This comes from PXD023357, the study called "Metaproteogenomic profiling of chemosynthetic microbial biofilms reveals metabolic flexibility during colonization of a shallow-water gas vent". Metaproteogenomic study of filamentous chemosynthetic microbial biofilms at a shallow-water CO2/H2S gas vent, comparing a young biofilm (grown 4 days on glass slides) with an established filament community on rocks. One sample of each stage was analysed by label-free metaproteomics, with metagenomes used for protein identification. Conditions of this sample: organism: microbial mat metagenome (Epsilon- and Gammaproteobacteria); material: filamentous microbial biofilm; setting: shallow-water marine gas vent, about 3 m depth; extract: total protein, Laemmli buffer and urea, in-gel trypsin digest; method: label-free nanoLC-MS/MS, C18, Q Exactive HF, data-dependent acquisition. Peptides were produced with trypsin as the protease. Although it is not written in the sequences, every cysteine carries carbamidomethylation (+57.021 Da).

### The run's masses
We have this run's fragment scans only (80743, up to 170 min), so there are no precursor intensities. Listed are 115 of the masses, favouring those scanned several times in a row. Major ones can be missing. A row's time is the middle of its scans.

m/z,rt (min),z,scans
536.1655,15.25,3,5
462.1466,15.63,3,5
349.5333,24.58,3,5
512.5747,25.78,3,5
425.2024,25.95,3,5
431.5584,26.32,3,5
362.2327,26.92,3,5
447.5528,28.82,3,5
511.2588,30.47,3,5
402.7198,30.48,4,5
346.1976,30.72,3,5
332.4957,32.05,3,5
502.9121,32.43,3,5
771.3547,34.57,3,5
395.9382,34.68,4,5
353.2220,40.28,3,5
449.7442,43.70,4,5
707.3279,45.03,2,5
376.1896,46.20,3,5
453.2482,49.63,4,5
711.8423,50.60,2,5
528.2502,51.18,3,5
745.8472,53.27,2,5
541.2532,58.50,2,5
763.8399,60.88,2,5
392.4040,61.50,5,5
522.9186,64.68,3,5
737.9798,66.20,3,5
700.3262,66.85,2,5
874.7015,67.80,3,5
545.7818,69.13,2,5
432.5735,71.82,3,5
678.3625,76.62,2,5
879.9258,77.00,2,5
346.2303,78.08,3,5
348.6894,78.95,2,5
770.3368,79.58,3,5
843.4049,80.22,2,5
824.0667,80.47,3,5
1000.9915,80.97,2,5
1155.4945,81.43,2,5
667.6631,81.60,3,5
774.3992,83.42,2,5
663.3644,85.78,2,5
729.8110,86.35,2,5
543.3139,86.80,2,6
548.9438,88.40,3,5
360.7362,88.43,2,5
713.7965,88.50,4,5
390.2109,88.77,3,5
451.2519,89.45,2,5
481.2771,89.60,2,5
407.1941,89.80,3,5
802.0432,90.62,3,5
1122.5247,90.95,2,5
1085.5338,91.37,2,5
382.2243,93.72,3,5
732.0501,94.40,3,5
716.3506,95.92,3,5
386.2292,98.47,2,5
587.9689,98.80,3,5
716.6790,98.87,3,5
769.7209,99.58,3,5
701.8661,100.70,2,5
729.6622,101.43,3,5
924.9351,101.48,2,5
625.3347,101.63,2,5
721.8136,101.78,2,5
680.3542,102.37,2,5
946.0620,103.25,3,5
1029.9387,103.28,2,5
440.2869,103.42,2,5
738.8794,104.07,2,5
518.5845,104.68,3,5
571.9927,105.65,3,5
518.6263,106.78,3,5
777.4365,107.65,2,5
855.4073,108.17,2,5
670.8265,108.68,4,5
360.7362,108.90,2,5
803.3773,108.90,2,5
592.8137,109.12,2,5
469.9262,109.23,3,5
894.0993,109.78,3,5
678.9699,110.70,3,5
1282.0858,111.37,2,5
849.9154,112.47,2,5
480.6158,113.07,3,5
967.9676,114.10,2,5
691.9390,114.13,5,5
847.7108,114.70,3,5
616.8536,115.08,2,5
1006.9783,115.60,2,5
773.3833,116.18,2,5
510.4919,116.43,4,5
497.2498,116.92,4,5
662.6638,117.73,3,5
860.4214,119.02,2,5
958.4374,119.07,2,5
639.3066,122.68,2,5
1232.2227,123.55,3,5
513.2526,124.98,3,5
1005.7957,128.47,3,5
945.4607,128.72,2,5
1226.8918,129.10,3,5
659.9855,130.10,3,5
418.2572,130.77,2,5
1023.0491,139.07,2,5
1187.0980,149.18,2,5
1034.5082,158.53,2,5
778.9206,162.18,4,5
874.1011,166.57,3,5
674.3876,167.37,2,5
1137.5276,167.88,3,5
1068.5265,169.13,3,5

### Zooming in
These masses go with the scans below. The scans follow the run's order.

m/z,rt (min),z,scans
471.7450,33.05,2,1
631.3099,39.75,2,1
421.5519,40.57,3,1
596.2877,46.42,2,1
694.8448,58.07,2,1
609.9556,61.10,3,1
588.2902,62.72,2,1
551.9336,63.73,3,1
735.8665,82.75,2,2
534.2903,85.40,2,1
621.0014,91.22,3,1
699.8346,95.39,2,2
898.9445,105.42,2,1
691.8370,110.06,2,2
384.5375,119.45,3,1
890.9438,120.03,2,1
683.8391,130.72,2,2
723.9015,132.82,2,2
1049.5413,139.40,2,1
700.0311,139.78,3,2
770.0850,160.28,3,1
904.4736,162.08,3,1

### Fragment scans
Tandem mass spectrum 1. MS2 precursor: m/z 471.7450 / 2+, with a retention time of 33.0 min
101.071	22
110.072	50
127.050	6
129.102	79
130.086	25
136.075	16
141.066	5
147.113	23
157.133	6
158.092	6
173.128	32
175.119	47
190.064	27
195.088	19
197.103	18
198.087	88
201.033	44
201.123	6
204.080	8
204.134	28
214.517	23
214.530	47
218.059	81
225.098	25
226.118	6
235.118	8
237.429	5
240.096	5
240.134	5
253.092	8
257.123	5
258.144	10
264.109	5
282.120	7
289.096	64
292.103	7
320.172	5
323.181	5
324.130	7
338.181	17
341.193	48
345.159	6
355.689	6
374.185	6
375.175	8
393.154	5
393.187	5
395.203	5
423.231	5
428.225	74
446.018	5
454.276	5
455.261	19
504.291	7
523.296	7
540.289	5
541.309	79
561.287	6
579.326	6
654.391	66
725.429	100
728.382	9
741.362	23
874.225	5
Best match: GCAIISHGK
How sure: 0.99
Close rivals: none found
Peak assignments:
immonium H 110.07
y1-H2O 129.10
y1-NH3 130.09
y1 147.11
int. IS-CO 173.13
a2 190.06
int. HG 195.09
int. SH-CO 197.10
int. IS 201.12
y2 204.13
b2 218.06
int. SH 225.10
int. SHG-H2O 264.11
int. SHG 282.12
b3 289.10
int. ISH-H2O 320.17
y3-H2O 323.18
int. ISH 338.18
y3 341.19
int. CAI 345.16
int. ISHG 395.20
y4 428.23
y5-H2O 523.30
y5 541.31
y6 654.39
y7 725.43

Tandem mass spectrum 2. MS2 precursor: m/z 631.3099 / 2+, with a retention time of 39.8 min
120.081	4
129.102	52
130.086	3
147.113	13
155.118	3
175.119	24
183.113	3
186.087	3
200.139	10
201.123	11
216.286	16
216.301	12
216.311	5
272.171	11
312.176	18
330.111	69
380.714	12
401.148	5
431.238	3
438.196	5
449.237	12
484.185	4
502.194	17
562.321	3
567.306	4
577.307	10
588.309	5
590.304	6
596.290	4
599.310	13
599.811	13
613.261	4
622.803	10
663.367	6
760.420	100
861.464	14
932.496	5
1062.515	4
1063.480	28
Best match: [-17.0265]-QAM[+15.9949]ATPTLHHR
How sure: 0.99
Close rivals: none found
Peak assignments:
y1 175.12
y2 312.18
b3 330.11
y6(2+) 380.71
b4 401.15
y7(2+) 431.24
b5-CH4SO 438.20
y3 449.24
b5-H2O 484.19
b5 502.19
y4 562.32
parent-CH4SO(2+) 599.31
parent-CH4SO(2+)+i 599.81
y5 663.37
y6 760.42
y7 861.46
y8 932.50
y9-NH3 1062.52

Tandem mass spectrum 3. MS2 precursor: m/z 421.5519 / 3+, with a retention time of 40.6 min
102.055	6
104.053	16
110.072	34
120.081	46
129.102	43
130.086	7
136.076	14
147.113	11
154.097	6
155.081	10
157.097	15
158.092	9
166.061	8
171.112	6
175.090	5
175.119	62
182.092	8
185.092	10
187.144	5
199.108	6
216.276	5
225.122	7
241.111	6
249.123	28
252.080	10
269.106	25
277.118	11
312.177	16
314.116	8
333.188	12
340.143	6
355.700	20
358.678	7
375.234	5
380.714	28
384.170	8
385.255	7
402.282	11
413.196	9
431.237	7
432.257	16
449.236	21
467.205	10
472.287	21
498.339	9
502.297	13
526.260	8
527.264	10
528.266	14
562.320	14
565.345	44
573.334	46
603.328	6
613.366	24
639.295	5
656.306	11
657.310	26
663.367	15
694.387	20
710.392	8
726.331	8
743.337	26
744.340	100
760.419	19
Relative to scan 2, this peptide measures about 1.03 Da heavier. Recurring here: scan 2's y1, y2, y3, y4, y5, y6, y6(2+) and y7(2+).
Best match: QAMATPTLHHR
How sure: 0.99
Close rivals: none found
Peak assignments:
immonium M 104.05
immonium H 110.07
y1-NH3 158.09
y1 175.12
b2-H2O 182.09
y3(2+) 225.12
y2 312.18
b3-NH3 314.12
y6(2+) 380.71
b4-H2O 384.17
y7(2+) 431.24
y3 449.24
y4 562.32
y5 663.37
y6 760.42

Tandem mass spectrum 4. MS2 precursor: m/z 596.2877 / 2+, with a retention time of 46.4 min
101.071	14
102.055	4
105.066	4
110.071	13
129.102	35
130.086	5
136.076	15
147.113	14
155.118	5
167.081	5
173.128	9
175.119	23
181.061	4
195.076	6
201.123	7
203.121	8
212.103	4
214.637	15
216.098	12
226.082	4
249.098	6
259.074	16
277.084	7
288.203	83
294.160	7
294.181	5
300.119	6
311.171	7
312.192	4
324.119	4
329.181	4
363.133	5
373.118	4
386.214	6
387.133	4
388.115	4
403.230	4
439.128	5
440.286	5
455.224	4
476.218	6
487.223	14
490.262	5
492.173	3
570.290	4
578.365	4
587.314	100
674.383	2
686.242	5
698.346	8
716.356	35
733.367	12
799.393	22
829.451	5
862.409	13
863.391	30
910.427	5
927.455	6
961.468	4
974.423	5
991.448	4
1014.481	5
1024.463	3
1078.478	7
Best match: LSQM[+15.9949]EPSDLR
How sure: 0.99
Close rivals: none found
Peak assignments:
immonium Q 101.07
immonium E 102.06
a2 173.13
y1 175.12
b2 201.12
int. SQ 216.10
int. M[+15.9949]E-H2O 259.07
int. M[+15.9949]E 277.08
y2 288.20
y5(2+) 294.16
int. PSD 300.12
b3-H2O 311.17
b3 329.18
int. SQM[+15.9949] 363.13
y3 403.23
b4 476.22
y8-H2O(2+) 487.22
y4 490.26
int. SQM[+15.9949]E 492.17
y5-NH3 570.29
y5 587.31
y6-H2O 698.35
y6 716.36
y7-CH4SO 799.39
y7 863.39
y8-CH4SO 927.46
y8-NH3 974.42
y8 991.45
y9-CH4SO 1014.48
y9 1078.48

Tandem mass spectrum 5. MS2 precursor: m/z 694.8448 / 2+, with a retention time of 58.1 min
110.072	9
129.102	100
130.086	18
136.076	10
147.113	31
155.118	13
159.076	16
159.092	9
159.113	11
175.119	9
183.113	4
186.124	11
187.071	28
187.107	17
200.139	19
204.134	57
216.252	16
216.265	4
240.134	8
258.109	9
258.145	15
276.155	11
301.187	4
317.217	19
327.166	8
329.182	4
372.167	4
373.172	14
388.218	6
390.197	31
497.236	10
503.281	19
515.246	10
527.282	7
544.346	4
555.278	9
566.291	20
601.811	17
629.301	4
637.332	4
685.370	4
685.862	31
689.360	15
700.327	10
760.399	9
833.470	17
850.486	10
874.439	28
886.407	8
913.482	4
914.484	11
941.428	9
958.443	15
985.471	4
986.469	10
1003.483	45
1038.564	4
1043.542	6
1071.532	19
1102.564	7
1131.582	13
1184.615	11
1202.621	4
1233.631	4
Best match: DAAKT[+27.9949]NAWLNEK
How sure: 0.90
Close rivals: none found
Peak assignments:
y1-H2O 129.10
y1-NH3 130.09
y1 147.11
a2 159.08
immonium W 159.09
b2 187.07
int. AK 200.14
b3 258.11
y2-H2O 258.15
y2 276.16
int. AKT[+27.9949] 329.18
int. NAW 372.17
y3-NH3 373.17
y3 390.20
b5-H2O 497.24
y4 503.28
b5 515.25
y9(2+) 566.29
y10(2+) 601.81
y11(2+) 637.33
y5 689.36
b7 700.33
y6 760.40
y7 874.44
b8 886.41
y8-H2O 985.47
y8-NH3 986.47
y8 1003.48
y9 1131.58
y10-H2O 1184.62
y10 1202.62

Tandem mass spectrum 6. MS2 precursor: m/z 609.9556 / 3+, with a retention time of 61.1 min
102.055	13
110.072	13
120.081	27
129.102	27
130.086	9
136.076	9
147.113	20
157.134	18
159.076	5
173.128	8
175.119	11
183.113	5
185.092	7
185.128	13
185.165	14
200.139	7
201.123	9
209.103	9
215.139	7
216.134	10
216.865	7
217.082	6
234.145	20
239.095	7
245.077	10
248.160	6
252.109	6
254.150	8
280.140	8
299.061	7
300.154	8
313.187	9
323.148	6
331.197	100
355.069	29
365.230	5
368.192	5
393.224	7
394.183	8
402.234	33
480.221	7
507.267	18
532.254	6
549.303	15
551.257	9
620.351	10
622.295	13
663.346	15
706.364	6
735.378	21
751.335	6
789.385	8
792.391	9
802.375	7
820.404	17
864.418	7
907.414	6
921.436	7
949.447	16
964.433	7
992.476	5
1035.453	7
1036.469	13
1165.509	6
Best match: not identified

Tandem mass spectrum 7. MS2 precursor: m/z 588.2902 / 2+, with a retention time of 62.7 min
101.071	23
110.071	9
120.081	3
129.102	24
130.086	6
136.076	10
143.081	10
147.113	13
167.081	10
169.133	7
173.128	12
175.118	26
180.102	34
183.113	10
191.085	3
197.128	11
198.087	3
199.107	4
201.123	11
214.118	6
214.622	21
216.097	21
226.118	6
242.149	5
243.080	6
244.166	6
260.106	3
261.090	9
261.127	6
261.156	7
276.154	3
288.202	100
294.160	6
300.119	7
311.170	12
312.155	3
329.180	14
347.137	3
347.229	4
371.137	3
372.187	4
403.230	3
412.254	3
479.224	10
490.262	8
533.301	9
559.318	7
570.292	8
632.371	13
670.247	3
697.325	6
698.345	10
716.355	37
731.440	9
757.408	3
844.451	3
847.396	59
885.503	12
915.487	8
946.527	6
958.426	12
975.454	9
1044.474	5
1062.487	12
Compared with scan 4, the neutral mass is about 15.99 Da lighter. Recurring here: scan 4's b2, b3, y1, y2, y3, y4, y5(2+) and y6. Shifted by that mass: that scan's y7 to 847.40, y8 to 975.45, y9 to 1062.49.
Best match: LSQMEPSDLR
How sure: 0.99
Close rivals: none found
Peak assignments:
immonium Q 101.07
a2 173.13
y1 175.12
b2-H2O 183.11
int. SQ-H2O 198.09
b2 201.12
int. SQ 216.10
int. ME-H2O 243.08
int. QM 260.11
int. ME 261.09
y2 288.20
y5(2+) 294.16
int. PSD 300.12
b3-H2O 311.17
b3-NH3 312.16
b3 329.18
int. SQM 347.14
y3 403.23
y8-H2O(2+) 479.22
y4 490.26
y5-NH3 570.29
y6-H2O 698.35
y6 716.36
y7 847.40
y8-NH3 958.43
y8 975.45
y9-H2O 1044.47
y9 1062.49

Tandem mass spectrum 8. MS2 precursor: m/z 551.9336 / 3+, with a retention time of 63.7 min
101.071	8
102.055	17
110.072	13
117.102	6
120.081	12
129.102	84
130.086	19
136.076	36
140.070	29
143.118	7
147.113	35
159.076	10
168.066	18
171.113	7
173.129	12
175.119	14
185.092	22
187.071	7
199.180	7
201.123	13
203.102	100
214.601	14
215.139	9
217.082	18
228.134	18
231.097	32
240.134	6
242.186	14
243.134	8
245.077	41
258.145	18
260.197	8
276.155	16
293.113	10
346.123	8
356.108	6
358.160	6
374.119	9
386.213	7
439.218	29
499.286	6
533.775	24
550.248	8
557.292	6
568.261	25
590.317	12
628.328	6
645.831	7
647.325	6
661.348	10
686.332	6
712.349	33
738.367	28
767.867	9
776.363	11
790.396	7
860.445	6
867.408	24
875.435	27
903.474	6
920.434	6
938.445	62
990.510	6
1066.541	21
Best match: TEDELKAEGIEYEK
How sure: 0.99
Close rivals: none found
Peak assignments:
immonium E 102.06
y1-H2O 129.10
y1-NH3 130.09
immonium Y 136.08
int. GI-CO 143.12
y1 147.11
int. EG-CO 159.08
int. GI 171.11
int. EG 187.07
a2 203.10
int. EL-CO 215.14
int. ED-CO 217.08
b2 231.10
int. LK 242.19
int. EL 243.13
int. ED 245.08
y2-H2O 258.15
y2 276.16
int. EY 293.11
b3 346.12
int. EDE-H2O 356.11
int. DEL 358.16
int. EDE 374.12
y3 439.22
y9(2+) 533.78
y4-H2O 550.25
y4 568.26
y10(2+) 590.32
y11-H2O(2+) 645.83
y12(2+) 712.35
y6 738.37
y13-H2O(2+) 767.87
y7 867.41
y8-H2O 920.43
y8 938.45
y9 1066.54

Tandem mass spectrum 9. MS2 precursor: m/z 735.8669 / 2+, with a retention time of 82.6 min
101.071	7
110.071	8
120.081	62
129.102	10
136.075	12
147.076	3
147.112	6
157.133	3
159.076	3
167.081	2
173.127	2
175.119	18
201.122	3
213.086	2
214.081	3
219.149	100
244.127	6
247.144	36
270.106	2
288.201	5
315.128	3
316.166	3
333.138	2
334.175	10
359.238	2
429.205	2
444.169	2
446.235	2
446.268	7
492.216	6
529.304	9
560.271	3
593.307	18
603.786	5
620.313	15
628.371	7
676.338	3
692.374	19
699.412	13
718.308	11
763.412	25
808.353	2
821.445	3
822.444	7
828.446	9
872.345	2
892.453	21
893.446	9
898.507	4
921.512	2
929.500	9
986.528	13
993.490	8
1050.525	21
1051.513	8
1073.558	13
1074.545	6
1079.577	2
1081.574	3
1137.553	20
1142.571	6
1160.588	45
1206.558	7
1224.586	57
Best match: FVSSGTEAVM[+15.9949]SAIR
How sure: 0.99
Close rivals: none found
Peak assignments:
immonium F 120.08
int. GT 159.08
y1 175.12
a2 219.15
b2 247.14
y2 288.20
b3-H2O 316.17
int. SSGT 333.14
b3 334.18
y3 359.24
y4 446.27
y5-CH4SO 529.30
y11-H2O(2+) 560.27
y5 593.31
y12-H2O(2+) 603.79
y6 692.37
y7-CH4SO 699.41
y7 763.41
y8 892.45
y9-CH4SO 929.50
y10-CH4SO 986.53
y10 1050.53
y11-CH4SO 1073.56
y11 1137.55
y12-CH4SO 1160.59
y12 1224.59

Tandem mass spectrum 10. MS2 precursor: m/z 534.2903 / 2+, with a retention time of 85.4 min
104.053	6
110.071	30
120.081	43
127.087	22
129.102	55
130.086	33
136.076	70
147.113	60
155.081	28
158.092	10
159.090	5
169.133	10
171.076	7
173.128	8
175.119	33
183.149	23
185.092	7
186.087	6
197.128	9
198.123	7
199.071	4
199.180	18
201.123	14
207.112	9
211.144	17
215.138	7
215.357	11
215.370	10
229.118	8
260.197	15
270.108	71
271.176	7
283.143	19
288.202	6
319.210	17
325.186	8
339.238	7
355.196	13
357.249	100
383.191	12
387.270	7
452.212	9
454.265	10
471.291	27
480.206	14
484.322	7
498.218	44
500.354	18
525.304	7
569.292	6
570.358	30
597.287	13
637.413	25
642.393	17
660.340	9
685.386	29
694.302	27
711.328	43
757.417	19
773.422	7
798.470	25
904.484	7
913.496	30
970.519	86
Best match: PGDLDVNPLK
How sure: 0.99
Close rivals: none found
Peak assignments:
a2 127.09
y1-H2O 129.10
y1-NH3 130.09
y1 147.11
b2 155.08
int. PL-CO 183.15
int. DL-CO 201.12
int. PL 211.14
int. DL 229.12
y2 260.20
b3 270.11
int. NPL 325.19
y3-H2O 339.24
a4 355.20
y3 357.25
b4 383.19
y4-NH3 454.27
y4 471.29
b5-H2O 480.21
b5 498.22
a6 569.29
y5 570.36
b6 597.29
y6 685.39
b7-NH3 694.30
b7 711.33
y7 798.47
y8 913.50
y9 970.52

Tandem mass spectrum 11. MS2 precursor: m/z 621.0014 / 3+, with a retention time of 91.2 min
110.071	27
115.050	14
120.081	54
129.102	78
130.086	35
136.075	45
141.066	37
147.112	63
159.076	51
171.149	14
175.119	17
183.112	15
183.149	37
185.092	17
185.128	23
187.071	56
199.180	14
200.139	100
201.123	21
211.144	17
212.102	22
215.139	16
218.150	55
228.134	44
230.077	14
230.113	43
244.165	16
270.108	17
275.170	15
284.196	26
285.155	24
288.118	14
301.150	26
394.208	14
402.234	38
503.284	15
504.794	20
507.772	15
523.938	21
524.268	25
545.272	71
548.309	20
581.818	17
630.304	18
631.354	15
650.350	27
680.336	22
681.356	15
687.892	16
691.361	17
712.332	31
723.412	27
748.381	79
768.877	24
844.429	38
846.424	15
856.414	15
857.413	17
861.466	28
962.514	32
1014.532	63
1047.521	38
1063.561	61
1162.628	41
Best match: GETQAIVVTTLGTEKDAK
How sure: 0.99
Close rivals: none found
Peak assignments:
y1-H2O 129.10
y1-NH3 130.09
y1 147.11
a2 159.08
b2 187.07
y2-H2O 200.14
y2-NH3 201.12
y2 218.15
b3-H2O 270.11
int. AIV 284.20
b3 288.12
int. TQA 301.15
y11(2+) 581.82
y12(2+) 631.35
b7-H2O 681.36
y13(2+) 687.89
y6 691.36
y14(2+) 723.41
y7 748.38
y8 861.47
y9 962.51
y10 1063.56
y11 1162.63
Further peaks fit a co-eluting peptide: NIGIFAHVDAGK, charge 2, m/z 621.34; its peaks: b2 228.13, y3 275.17, b3 285.16, y8 844.43, y10 1014.53

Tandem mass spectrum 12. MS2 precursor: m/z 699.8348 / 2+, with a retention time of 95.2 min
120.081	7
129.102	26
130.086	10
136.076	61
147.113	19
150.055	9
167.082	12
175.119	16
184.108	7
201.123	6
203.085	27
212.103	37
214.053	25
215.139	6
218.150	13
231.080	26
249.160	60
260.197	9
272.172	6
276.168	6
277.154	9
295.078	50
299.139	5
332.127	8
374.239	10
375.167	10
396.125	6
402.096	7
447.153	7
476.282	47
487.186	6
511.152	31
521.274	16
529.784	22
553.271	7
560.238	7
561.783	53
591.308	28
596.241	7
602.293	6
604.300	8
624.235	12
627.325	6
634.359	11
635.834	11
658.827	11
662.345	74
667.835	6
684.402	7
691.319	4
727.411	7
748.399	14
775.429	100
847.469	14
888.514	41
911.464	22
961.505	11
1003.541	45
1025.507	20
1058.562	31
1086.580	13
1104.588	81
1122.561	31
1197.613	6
Best match: M[+15.9949]M[+15.9949]TDIIADSLTR
How sure: 0.99
Close rivals: none found
Peak assignments:
y1 175.12
int. SL 201.12
int. LT 215.14
b2-CH4SO 231.08
y2 276.17
b2 295.08
b3-CH4SO 332.13
b3 396.13
b4-CH4SO 447.15
y4 476.28
b4 511.15
b5-CH4SO 560.24
y5 591.31
a5 596.24
b5 624.24
y6 662.35
parent-CH4SO(2+) 667.84
parent-NH3(2+) 691.32
y7 775.43
y8 888.51
y9 1003.54
y10-H2O 1086.58
y10 1104.59

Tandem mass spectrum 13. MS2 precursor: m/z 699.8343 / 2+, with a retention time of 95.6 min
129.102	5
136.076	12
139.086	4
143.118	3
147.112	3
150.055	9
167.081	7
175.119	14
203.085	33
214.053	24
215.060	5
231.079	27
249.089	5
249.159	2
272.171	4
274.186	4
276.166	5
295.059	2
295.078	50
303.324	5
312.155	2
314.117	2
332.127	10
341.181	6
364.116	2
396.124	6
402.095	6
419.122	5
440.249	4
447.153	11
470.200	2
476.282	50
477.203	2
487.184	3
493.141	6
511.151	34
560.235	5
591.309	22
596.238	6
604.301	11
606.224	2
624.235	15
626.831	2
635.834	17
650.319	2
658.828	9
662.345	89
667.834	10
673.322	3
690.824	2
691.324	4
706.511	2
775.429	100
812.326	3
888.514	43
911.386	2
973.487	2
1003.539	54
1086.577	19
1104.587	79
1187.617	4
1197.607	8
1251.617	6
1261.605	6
The same precursor as scan 12 and at about the same time. Shared peaks include scan 12's y2, y4, y5, y6, y7, y8, y9 and y10.
Best match: M[+15.9949]M[+15.9949]TDIIADSLTR
How sure: 0.99
Close rivals: none found
Peak assignments:
y1 175.12
b2-CH4SO 231.08
int. M[+15.9949]T 249.09
y2 276.17
b2 295.08
b3-CH4SO 332.13
int. M[+15.9949]TD 364.12
b3 396.12
b4-CH4SO 447.15
y4 476.28
int. M[+15.9949]TDI 477.20
b4-H2O 493.14
b4 511.15
b5-CH4SO 560.24
y5 591.31
a5 596.24
b5-H2O 606.22
b5 624.24
y6 662.35
parent-CH4SO(2+) 667.83
b6-CH4SO 673.32
parent-H2O(2+) 690.82
parent-NH3(2+) 691.32
y7 775.43
y8 888.51
y9 1003.54
y10-H2O 1086.58
y10 1104.59
y11-CH4SO 1187.62
y11 1251.62

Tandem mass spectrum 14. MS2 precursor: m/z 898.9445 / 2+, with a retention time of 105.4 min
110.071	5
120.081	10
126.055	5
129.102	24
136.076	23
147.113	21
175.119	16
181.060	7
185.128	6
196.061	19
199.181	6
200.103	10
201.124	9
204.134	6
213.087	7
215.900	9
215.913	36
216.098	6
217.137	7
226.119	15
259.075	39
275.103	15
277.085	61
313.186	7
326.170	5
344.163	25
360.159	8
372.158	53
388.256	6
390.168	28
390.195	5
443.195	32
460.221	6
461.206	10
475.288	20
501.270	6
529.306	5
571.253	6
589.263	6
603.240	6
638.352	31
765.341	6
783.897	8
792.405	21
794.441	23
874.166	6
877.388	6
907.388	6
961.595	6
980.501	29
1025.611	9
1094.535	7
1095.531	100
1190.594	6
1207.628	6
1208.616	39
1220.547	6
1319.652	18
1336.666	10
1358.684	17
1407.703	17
Best match: EM[+15.9949]IAQIN[+0.9840]GEGVYSQLK
How sure: 0.99
Close rivals: none found
Peak assignments:
y1-H2O 129.10
immonium Y 136.08
y1 147.11
int. IA 185.13
int. AQ 200.10
b2-CH4SO 213.09
int. SQ 216.10
b2-H2O 259.08
b2 277.09
int. IAQ 313.19
b3-CH4SO 326.17
b3-H2O 372.16
y3 388.26
b3 390.17
b4-H2O 443.20
int. M[+15.9949]IAQ 460.22
b4 461.21
y4 475.29
b5-H2O 571.25
b5 589.26
y5 638.35
y7 794.44
y9 980.50
y10 1095.53
y11-H2O 1190.59
y11 1208.62
y12-NH3 1319.65
y12 1336.67
y13 1407.70

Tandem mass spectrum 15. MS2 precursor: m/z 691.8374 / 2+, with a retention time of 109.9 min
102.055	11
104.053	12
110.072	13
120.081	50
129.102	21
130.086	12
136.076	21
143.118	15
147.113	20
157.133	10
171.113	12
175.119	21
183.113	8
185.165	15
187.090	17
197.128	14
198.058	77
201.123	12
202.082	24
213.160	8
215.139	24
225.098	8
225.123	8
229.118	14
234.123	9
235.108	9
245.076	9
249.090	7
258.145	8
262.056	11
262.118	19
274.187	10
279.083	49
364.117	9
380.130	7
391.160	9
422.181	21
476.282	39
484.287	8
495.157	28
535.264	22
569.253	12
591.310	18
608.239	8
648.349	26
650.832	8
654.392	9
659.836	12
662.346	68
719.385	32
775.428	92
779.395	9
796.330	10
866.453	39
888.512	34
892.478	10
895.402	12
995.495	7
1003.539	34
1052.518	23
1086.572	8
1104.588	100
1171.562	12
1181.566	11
Against scan 13, this peptide measures about 15.99 Da lighter. The peaks in common include scan 13's y1, y4, y5, y6, y7, y8, y9 and y10. Shifted by that mass: that scan's b2 to 279.08, b3 to 380.13, b4 to 495.16, b5 to 608.24.
Best match: MM[+15.9949]TDIIADSLTR
How sure: 0.85
Close rivals: M[+15.9949]MTDIIADSLTR (0.15)
Peak assignments for the first candidate:
immonium M 104.05
y1 175.12
b2 279.08
int. M[+15.9949]TD 364.12
b3 380.13
y4 476.28
b4 495.16
y5 591.31
b5 608.24
parent-CH4SO(2+) 659.84
y6 662.35
y7 775.43
y8 888.51
y9 1003.54
y10-H2O 1086.57
y10 1104.59

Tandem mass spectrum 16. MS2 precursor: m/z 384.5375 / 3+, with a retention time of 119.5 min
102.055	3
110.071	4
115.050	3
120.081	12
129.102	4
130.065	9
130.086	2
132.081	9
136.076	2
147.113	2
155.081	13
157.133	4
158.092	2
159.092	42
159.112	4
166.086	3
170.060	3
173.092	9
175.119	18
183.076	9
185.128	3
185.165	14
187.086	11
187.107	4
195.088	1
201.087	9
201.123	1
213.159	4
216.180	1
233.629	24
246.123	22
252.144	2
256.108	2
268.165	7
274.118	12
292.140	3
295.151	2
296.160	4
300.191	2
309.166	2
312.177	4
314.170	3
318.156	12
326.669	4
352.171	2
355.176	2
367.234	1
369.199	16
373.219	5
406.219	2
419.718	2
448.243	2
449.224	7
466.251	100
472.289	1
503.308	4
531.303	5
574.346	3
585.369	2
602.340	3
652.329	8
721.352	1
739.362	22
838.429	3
Best match: EAIVSWPGHR
How sure: 0.99
Close rivals: none found
Peak assignments:
a1 102.06
immonium H 110.07
int. PG 155.08
int. AI-CO 157.13
y1-NH3 158.09
immonium W 159.09
int. VS-CO 159.11
a2 173.09
y1 175.12
b2-H2O 183.08
int. AI 185.13
int. IV-CO 185.17
int. VS 187.11
int. GH 195.09
b2 201.09
int. IV 213.16
y4(2+) 233.63
int. SW-CO 246.12
int. SW-H2O 256.11
int. SW 274.12
int. PGH 292.14
y2-NH3 295.15
b3-H2O 296.16
int. IVS 300.19
y2 312.18
b3 314.17
y5-NH3(2+) 318.16
y5(2+) 326.67
y3-NH3 352.17
y3 369.20
y7(2+) 419.72
y4-H2O 448.24
y4-NH3 449.22
y4 466.25
y5 652.33
y6-H2O 721.35
y6 739.36
y7 838.43

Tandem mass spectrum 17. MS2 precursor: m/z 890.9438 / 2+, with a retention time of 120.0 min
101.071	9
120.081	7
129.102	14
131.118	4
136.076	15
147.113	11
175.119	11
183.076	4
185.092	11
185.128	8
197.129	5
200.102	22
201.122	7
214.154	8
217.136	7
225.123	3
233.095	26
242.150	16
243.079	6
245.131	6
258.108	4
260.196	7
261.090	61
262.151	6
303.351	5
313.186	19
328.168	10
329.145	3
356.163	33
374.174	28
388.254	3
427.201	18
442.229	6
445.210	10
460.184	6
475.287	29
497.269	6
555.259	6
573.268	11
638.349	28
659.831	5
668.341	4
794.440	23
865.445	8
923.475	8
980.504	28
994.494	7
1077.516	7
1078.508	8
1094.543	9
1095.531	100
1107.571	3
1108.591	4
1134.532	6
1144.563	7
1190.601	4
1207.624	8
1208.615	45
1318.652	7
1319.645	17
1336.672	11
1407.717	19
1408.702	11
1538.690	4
Relative to scan 14, this peptide measures about 16.00 Da lighter. Recurring here: that scan's y4, y5, y7, y9, y10, y11, y12 and y13. Moved by the same mass: that scan's b2 to 261.09, b3 to 374.17, b4 to 445.21, b5 to 573.27.
Best match: EMIAQIN[+0.9840]GEGVYSQLK
How sure: 0.99
Close rivals: none found
Peak assignments:
immonium Q 101.07
y1-H2O 129.10
immonium Y 136.08
y1 147.11
int. IA 185.13
int. AQ 200.10
int. QI-CO 214.15
int. MI-CO 217.14
a2 233.10
int. QI 242.15
b2-H2O 243.08
int. MI 245.13
y2 260.20
b2 261.09
int. IAQ 313.19
b3-H2O 356.16
b3 374.17
y3 388.25
b4-H2O 427.20
b4 445.21
y4 475.29
b5-H2O 555.26
b5 573.27
y5 638.35
y12-H2O(2+) 659.83
b6-H2O 668.34
y7 794.44
y8 923.48
y9 980.50
y10-H2O 1077.52
y10-NH3 1078.51
y10 1095.53
y11-H2O 1190.60
y11 1208.62
y12-H2O 1318.65
y12-NH3 1319.65
y12 1336.67
y13 1407.72

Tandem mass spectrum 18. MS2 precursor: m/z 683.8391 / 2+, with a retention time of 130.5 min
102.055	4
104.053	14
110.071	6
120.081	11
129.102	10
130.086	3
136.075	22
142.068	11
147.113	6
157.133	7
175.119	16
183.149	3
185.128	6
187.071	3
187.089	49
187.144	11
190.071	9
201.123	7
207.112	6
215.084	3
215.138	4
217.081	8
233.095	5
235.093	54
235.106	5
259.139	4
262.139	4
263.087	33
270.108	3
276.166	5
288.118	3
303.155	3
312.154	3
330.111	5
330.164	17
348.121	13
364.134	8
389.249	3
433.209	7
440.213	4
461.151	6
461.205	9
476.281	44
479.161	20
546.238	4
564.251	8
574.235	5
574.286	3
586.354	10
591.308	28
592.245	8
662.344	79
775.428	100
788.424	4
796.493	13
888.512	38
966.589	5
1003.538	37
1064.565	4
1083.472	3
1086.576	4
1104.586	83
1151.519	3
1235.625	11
Relative to scan 15, this peptide measures about 16.00 Da lighter. Recurring here: that scan's y1, y4, y5, y6, y7, y8, y9 and y10. Shifted by that mass: scan 15's b2 to 263.09, b3 to 364.13, b4 to 479.16, b5 to 592.25.
Best match: MMTDIIADSLTR
How sure: 0.99
Close rivals: none found
Peak assignments:
immonium M 104.05
int. IA-CO 157.13
y1 175.12
int. IA 185.13
int. AD 187.07
int. LT-CO 187.14
int. SL 201.12
int. MT-H2O 215.08
int. LT 215.14
int. TD 217.08
int. MT 233.10
a2 235.09
y2-NH3 259.14
b2 263.09
y2 276.17
int. TDI-H2O 312.15
int. MTD-H2O 330.11
int. TDI 330.16
int. MTD 348.12
b3 364.13
y3 389.25
b4-H2O 461.15
int. MTDI 461.21
y4 476.28
b4 479.16
a5 564.25
b5-H2O 574.24
y5-NH3 574.29
y5 591.31
b5 592.25
y6 662.34
y7 775.43
y8 888.51
y9 1003.54
y10-H2O 1086.58
y10 1104.59
y11 1235.63

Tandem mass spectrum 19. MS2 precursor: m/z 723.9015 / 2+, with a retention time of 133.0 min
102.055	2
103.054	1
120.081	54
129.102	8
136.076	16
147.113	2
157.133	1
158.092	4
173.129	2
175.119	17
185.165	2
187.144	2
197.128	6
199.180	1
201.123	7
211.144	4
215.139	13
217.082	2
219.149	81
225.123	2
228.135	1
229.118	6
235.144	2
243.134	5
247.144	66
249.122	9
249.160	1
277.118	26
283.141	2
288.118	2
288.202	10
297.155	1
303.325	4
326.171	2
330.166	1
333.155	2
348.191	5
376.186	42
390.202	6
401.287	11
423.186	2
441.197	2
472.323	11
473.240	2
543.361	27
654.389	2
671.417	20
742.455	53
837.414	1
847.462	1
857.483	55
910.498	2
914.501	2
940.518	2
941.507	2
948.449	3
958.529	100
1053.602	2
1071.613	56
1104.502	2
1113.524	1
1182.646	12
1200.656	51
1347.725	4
Best match: VFELTDAQAALIR
How sure: 0.99
Close rivals: none found
Peak assignments:
immonium E 102.06
immonium F 120.08
y1-NH3 158.09
y1 175.12
int. LT-CO 187.14
int. LT-H2O 197.13
int. LT 215.14
int. TD 217.08
a2 219.15
int. EL-H2O 225.12
int. EL 243.13
b2 247.14
int. FE-CO 249.12
int. FE 277.12
int. TDA 288.12
y2 288.20
int. LTD 330.17
a3 348.19
b3 376.19
int. FEL 390.20
y3 401.29
y4 472.32
y5 543.36
y6-NH3 654.39
y6 671.42
y7 742.46
y8 857.48
y9-H2O 940.52
y9-NH3 941.51
y9 958.53
y10-H2O 1053.60
y10 1071.61
y11-H2O 1182.65
y11 1200.66
y12 1347.73

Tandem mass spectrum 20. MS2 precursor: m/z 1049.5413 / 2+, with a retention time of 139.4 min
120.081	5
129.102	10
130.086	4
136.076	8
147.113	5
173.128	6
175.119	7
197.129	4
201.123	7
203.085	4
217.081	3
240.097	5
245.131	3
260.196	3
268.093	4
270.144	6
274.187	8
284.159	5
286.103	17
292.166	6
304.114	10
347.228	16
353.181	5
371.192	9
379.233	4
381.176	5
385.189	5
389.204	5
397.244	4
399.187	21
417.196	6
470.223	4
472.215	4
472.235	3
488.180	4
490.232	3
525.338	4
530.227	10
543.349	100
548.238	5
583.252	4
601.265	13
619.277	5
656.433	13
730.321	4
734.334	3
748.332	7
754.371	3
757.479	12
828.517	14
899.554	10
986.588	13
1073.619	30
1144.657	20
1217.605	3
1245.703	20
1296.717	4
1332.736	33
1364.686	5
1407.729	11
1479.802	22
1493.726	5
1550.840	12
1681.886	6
Best match: ESSIMAFSTASSAATLPVSLK
How sure: 0.99
Close rivals: none found
Peak assignments:
immonium F 120.08
y1-H2O 129.10
y1-NH3 130.09
y1 147.11
int. SI-CO 173.13
int. PV 197.13
int. SI 201.12
int. MA 203.09
b2 217.08
int. IM 245.13
y2 260.20
int. PVS 284.16
b3-H2O 286.10
b3 304.11
y3 347.23
a4 389.20
int. LPVS 397.24
b4-H2O 399.19
b4 417.20
y5-H2O 525.34
b5-H2O 530.23
y5 543.35
b5 548.24
b6-H2O 601.27
b6 619.28
y6 656.43
b7-H2O 748.33
y7 757.48
y8 828.52
y9 899.55
y10 986.59
y11 1073.62
y12 1144.66
y13 1245.70
y14 1332.74
y15 1479.80
y16 1550.84
y17 1681.89

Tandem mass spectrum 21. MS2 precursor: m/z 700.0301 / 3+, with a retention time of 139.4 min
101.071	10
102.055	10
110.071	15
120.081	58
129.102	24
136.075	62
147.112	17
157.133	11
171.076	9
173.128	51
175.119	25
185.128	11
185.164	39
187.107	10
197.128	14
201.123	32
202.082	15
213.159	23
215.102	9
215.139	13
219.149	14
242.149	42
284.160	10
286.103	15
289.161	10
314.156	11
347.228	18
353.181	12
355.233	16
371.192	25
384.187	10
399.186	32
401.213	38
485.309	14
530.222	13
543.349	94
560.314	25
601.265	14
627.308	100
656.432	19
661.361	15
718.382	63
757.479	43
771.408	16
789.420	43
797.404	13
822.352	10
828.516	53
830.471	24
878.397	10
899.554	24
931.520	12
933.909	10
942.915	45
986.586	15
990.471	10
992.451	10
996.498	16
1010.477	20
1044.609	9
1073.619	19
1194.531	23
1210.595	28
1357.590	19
The same neutral mass as scan 20, in a different charge state and at about the same time. The peaks in common include scan 20's y3, y5, y6, y7, y8, y9, y10 and y11.
Best match: ESSIMAFSTASSAATLPVSLK
How sure: 0.90
Close rivals: none found
Peak assignments:
a1 102.06
immonium F 120.08
y1-H2O 129.10
y1 147.11
y4-NH3(2+) 215.14
int. PVS 284.16
b3-H2O 286.10
y3 347.23
b4-H2O 399.19
b5-H2O 530.22
y5 543.35
b6-H2O 601.27
y6 656.43
y7 757.48
y8 828.52
y9 899.55
y10 986.59
y11 1073.62

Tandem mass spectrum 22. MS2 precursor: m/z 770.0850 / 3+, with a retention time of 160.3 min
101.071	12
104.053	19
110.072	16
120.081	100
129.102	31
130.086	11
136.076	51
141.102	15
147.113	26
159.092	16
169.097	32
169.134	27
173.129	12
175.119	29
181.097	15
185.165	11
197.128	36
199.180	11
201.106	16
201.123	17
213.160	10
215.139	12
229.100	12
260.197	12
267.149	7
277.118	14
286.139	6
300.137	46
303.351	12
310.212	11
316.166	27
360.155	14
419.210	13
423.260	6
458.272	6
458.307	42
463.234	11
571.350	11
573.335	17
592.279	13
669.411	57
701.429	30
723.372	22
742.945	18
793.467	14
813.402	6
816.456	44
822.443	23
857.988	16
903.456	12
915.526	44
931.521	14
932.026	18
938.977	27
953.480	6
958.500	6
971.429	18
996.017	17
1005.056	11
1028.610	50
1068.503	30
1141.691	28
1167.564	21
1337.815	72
Best match: MPAFFETFPVILVDKDGIIR
How sure: 0.99
Close rivals: none found
Peak assignments:
immonium M 104.05
immonium F 120.08
int. PA-CO 141.10
int. PA 169.10
int. PV-CO 169.13
y1 175.12
int. VI-CO 185.17
int. PV 197.13
a2 201.11
int. VI 213.16
b2 229.10
int. FE 277.12
int. DGI 286.14
b3 300.14
int. PVI 310.21
int. PAF 316.17
y4 458.31
int. PAFF 463.23
y10(2+) 571.35
y5 573.34
int. PAFFE 592.28
y12(2+) 669.41
y6 701.43
y13(2+) 742.95
y14(2+) 793.47
y7 816.46
y15(2+) 857.99
y8 915.53
y16(2+) 931.52
y16(2+)+i 932.03
b8 971.43
y17(2+) 1005.06
y9 1028.61
y10 1141.69
b10 1167.56
y12 1337.82

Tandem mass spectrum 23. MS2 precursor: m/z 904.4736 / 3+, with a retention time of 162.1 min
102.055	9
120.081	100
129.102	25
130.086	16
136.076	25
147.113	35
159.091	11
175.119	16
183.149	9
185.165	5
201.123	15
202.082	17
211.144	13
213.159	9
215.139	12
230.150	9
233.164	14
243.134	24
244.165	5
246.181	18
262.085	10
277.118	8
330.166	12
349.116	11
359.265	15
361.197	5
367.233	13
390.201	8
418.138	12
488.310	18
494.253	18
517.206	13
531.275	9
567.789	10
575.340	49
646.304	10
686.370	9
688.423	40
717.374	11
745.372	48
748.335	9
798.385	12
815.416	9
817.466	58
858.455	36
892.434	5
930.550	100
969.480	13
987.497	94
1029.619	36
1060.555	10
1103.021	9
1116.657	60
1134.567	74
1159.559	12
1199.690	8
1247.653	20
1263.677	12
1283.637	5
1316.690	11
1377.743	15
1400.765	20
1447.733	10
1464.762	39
Best match: ATTKEDVLEFISNM[+15.9949]SVLELSELVK
How sure: 0.99
Close rivals: none found
Peak assignments:
immonium E 102.06
immonium F 120.08
y1-H2O 129.10
y1-NH3 130.09
y1 147.11
int. VL-CO 185.17
int. IS 201.12
int. SN 202.08
int. VL 213.16
int. LE-CO 215.14
int. TK 230.15
int. LE 243.13
y2 246.18
int. NM[+15.9949] 262.09
int. EF 277.12
int. ELS 330.17
int. SNM[+15.9949] 349.12
y3 359.27
int. LEF 390.20
y4 488.31
b9(2+) 494.25
b5 531.28
b10(2+) 567.79
y5 575.34
b6 646.30
y6 688.42
a7 717.37
b7 745.37
b14(2+) 798.39
y7 817.47
b8 858.46
y8 930.55
b9-H2O 969.48
b9 987.50
y9 1029.62
y10 1116.66
b10 1134.57
y11-CH4SO 1199.69
b11 1247.65
y11 1263.68
y13-CH4SO 1400.77
y13-NH3 1447.73
y13 1464.76

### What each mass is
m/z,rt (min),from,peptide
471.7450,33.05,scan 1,GCAIISHGK
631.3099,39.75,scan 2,[-17.0265]-QAM[+15.9949]ATPTLHHR
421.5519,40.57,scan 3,QAMATPTLHHR
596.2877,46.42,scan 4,LSQM[+15.9949]EPSDLR
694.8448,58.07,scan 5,DAAKT[+27.9949]NAWLNEK
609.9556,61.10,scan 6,unknown
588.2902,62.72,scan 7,LSQMEPSDLR
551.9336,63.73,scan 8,TEDELKAEGIEYEK
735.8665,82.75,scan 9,FVSSGTEAVM[+15.9949]SAIR
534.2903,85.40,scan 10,PGDLDVNPLK
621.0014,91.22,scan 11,GETQAIVVTTLGTEKDAK
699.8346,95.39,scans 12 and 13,M[+15.9949]M[+15.9949]TDIIADSLTR
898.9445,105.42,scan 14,EM[+15.9949]IAQIN[+0.9840]GEGVYSQLK
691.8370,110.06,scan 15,MM[+15.9949]TDIIADSLTR (site uncertain)
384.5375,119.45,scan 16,EAIVSWPGHR
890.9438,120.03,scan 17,EMIAQIN[+0.9840]GEGVYSQLK
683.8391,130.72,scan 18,MMTDIIADSLTR
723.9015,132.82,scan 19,VFELTDAQAALIR
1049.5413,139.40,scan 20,ESSIMAFSTASSAATLPVSLK
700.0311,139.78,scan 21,ESSIMAFSTASSAATLPVSLK
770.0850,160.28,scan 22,MPAFFETFPVILVDKDGIIR
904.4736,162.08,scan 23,ATTKEDVLEFISNM[+15.9949]SVLELSELVK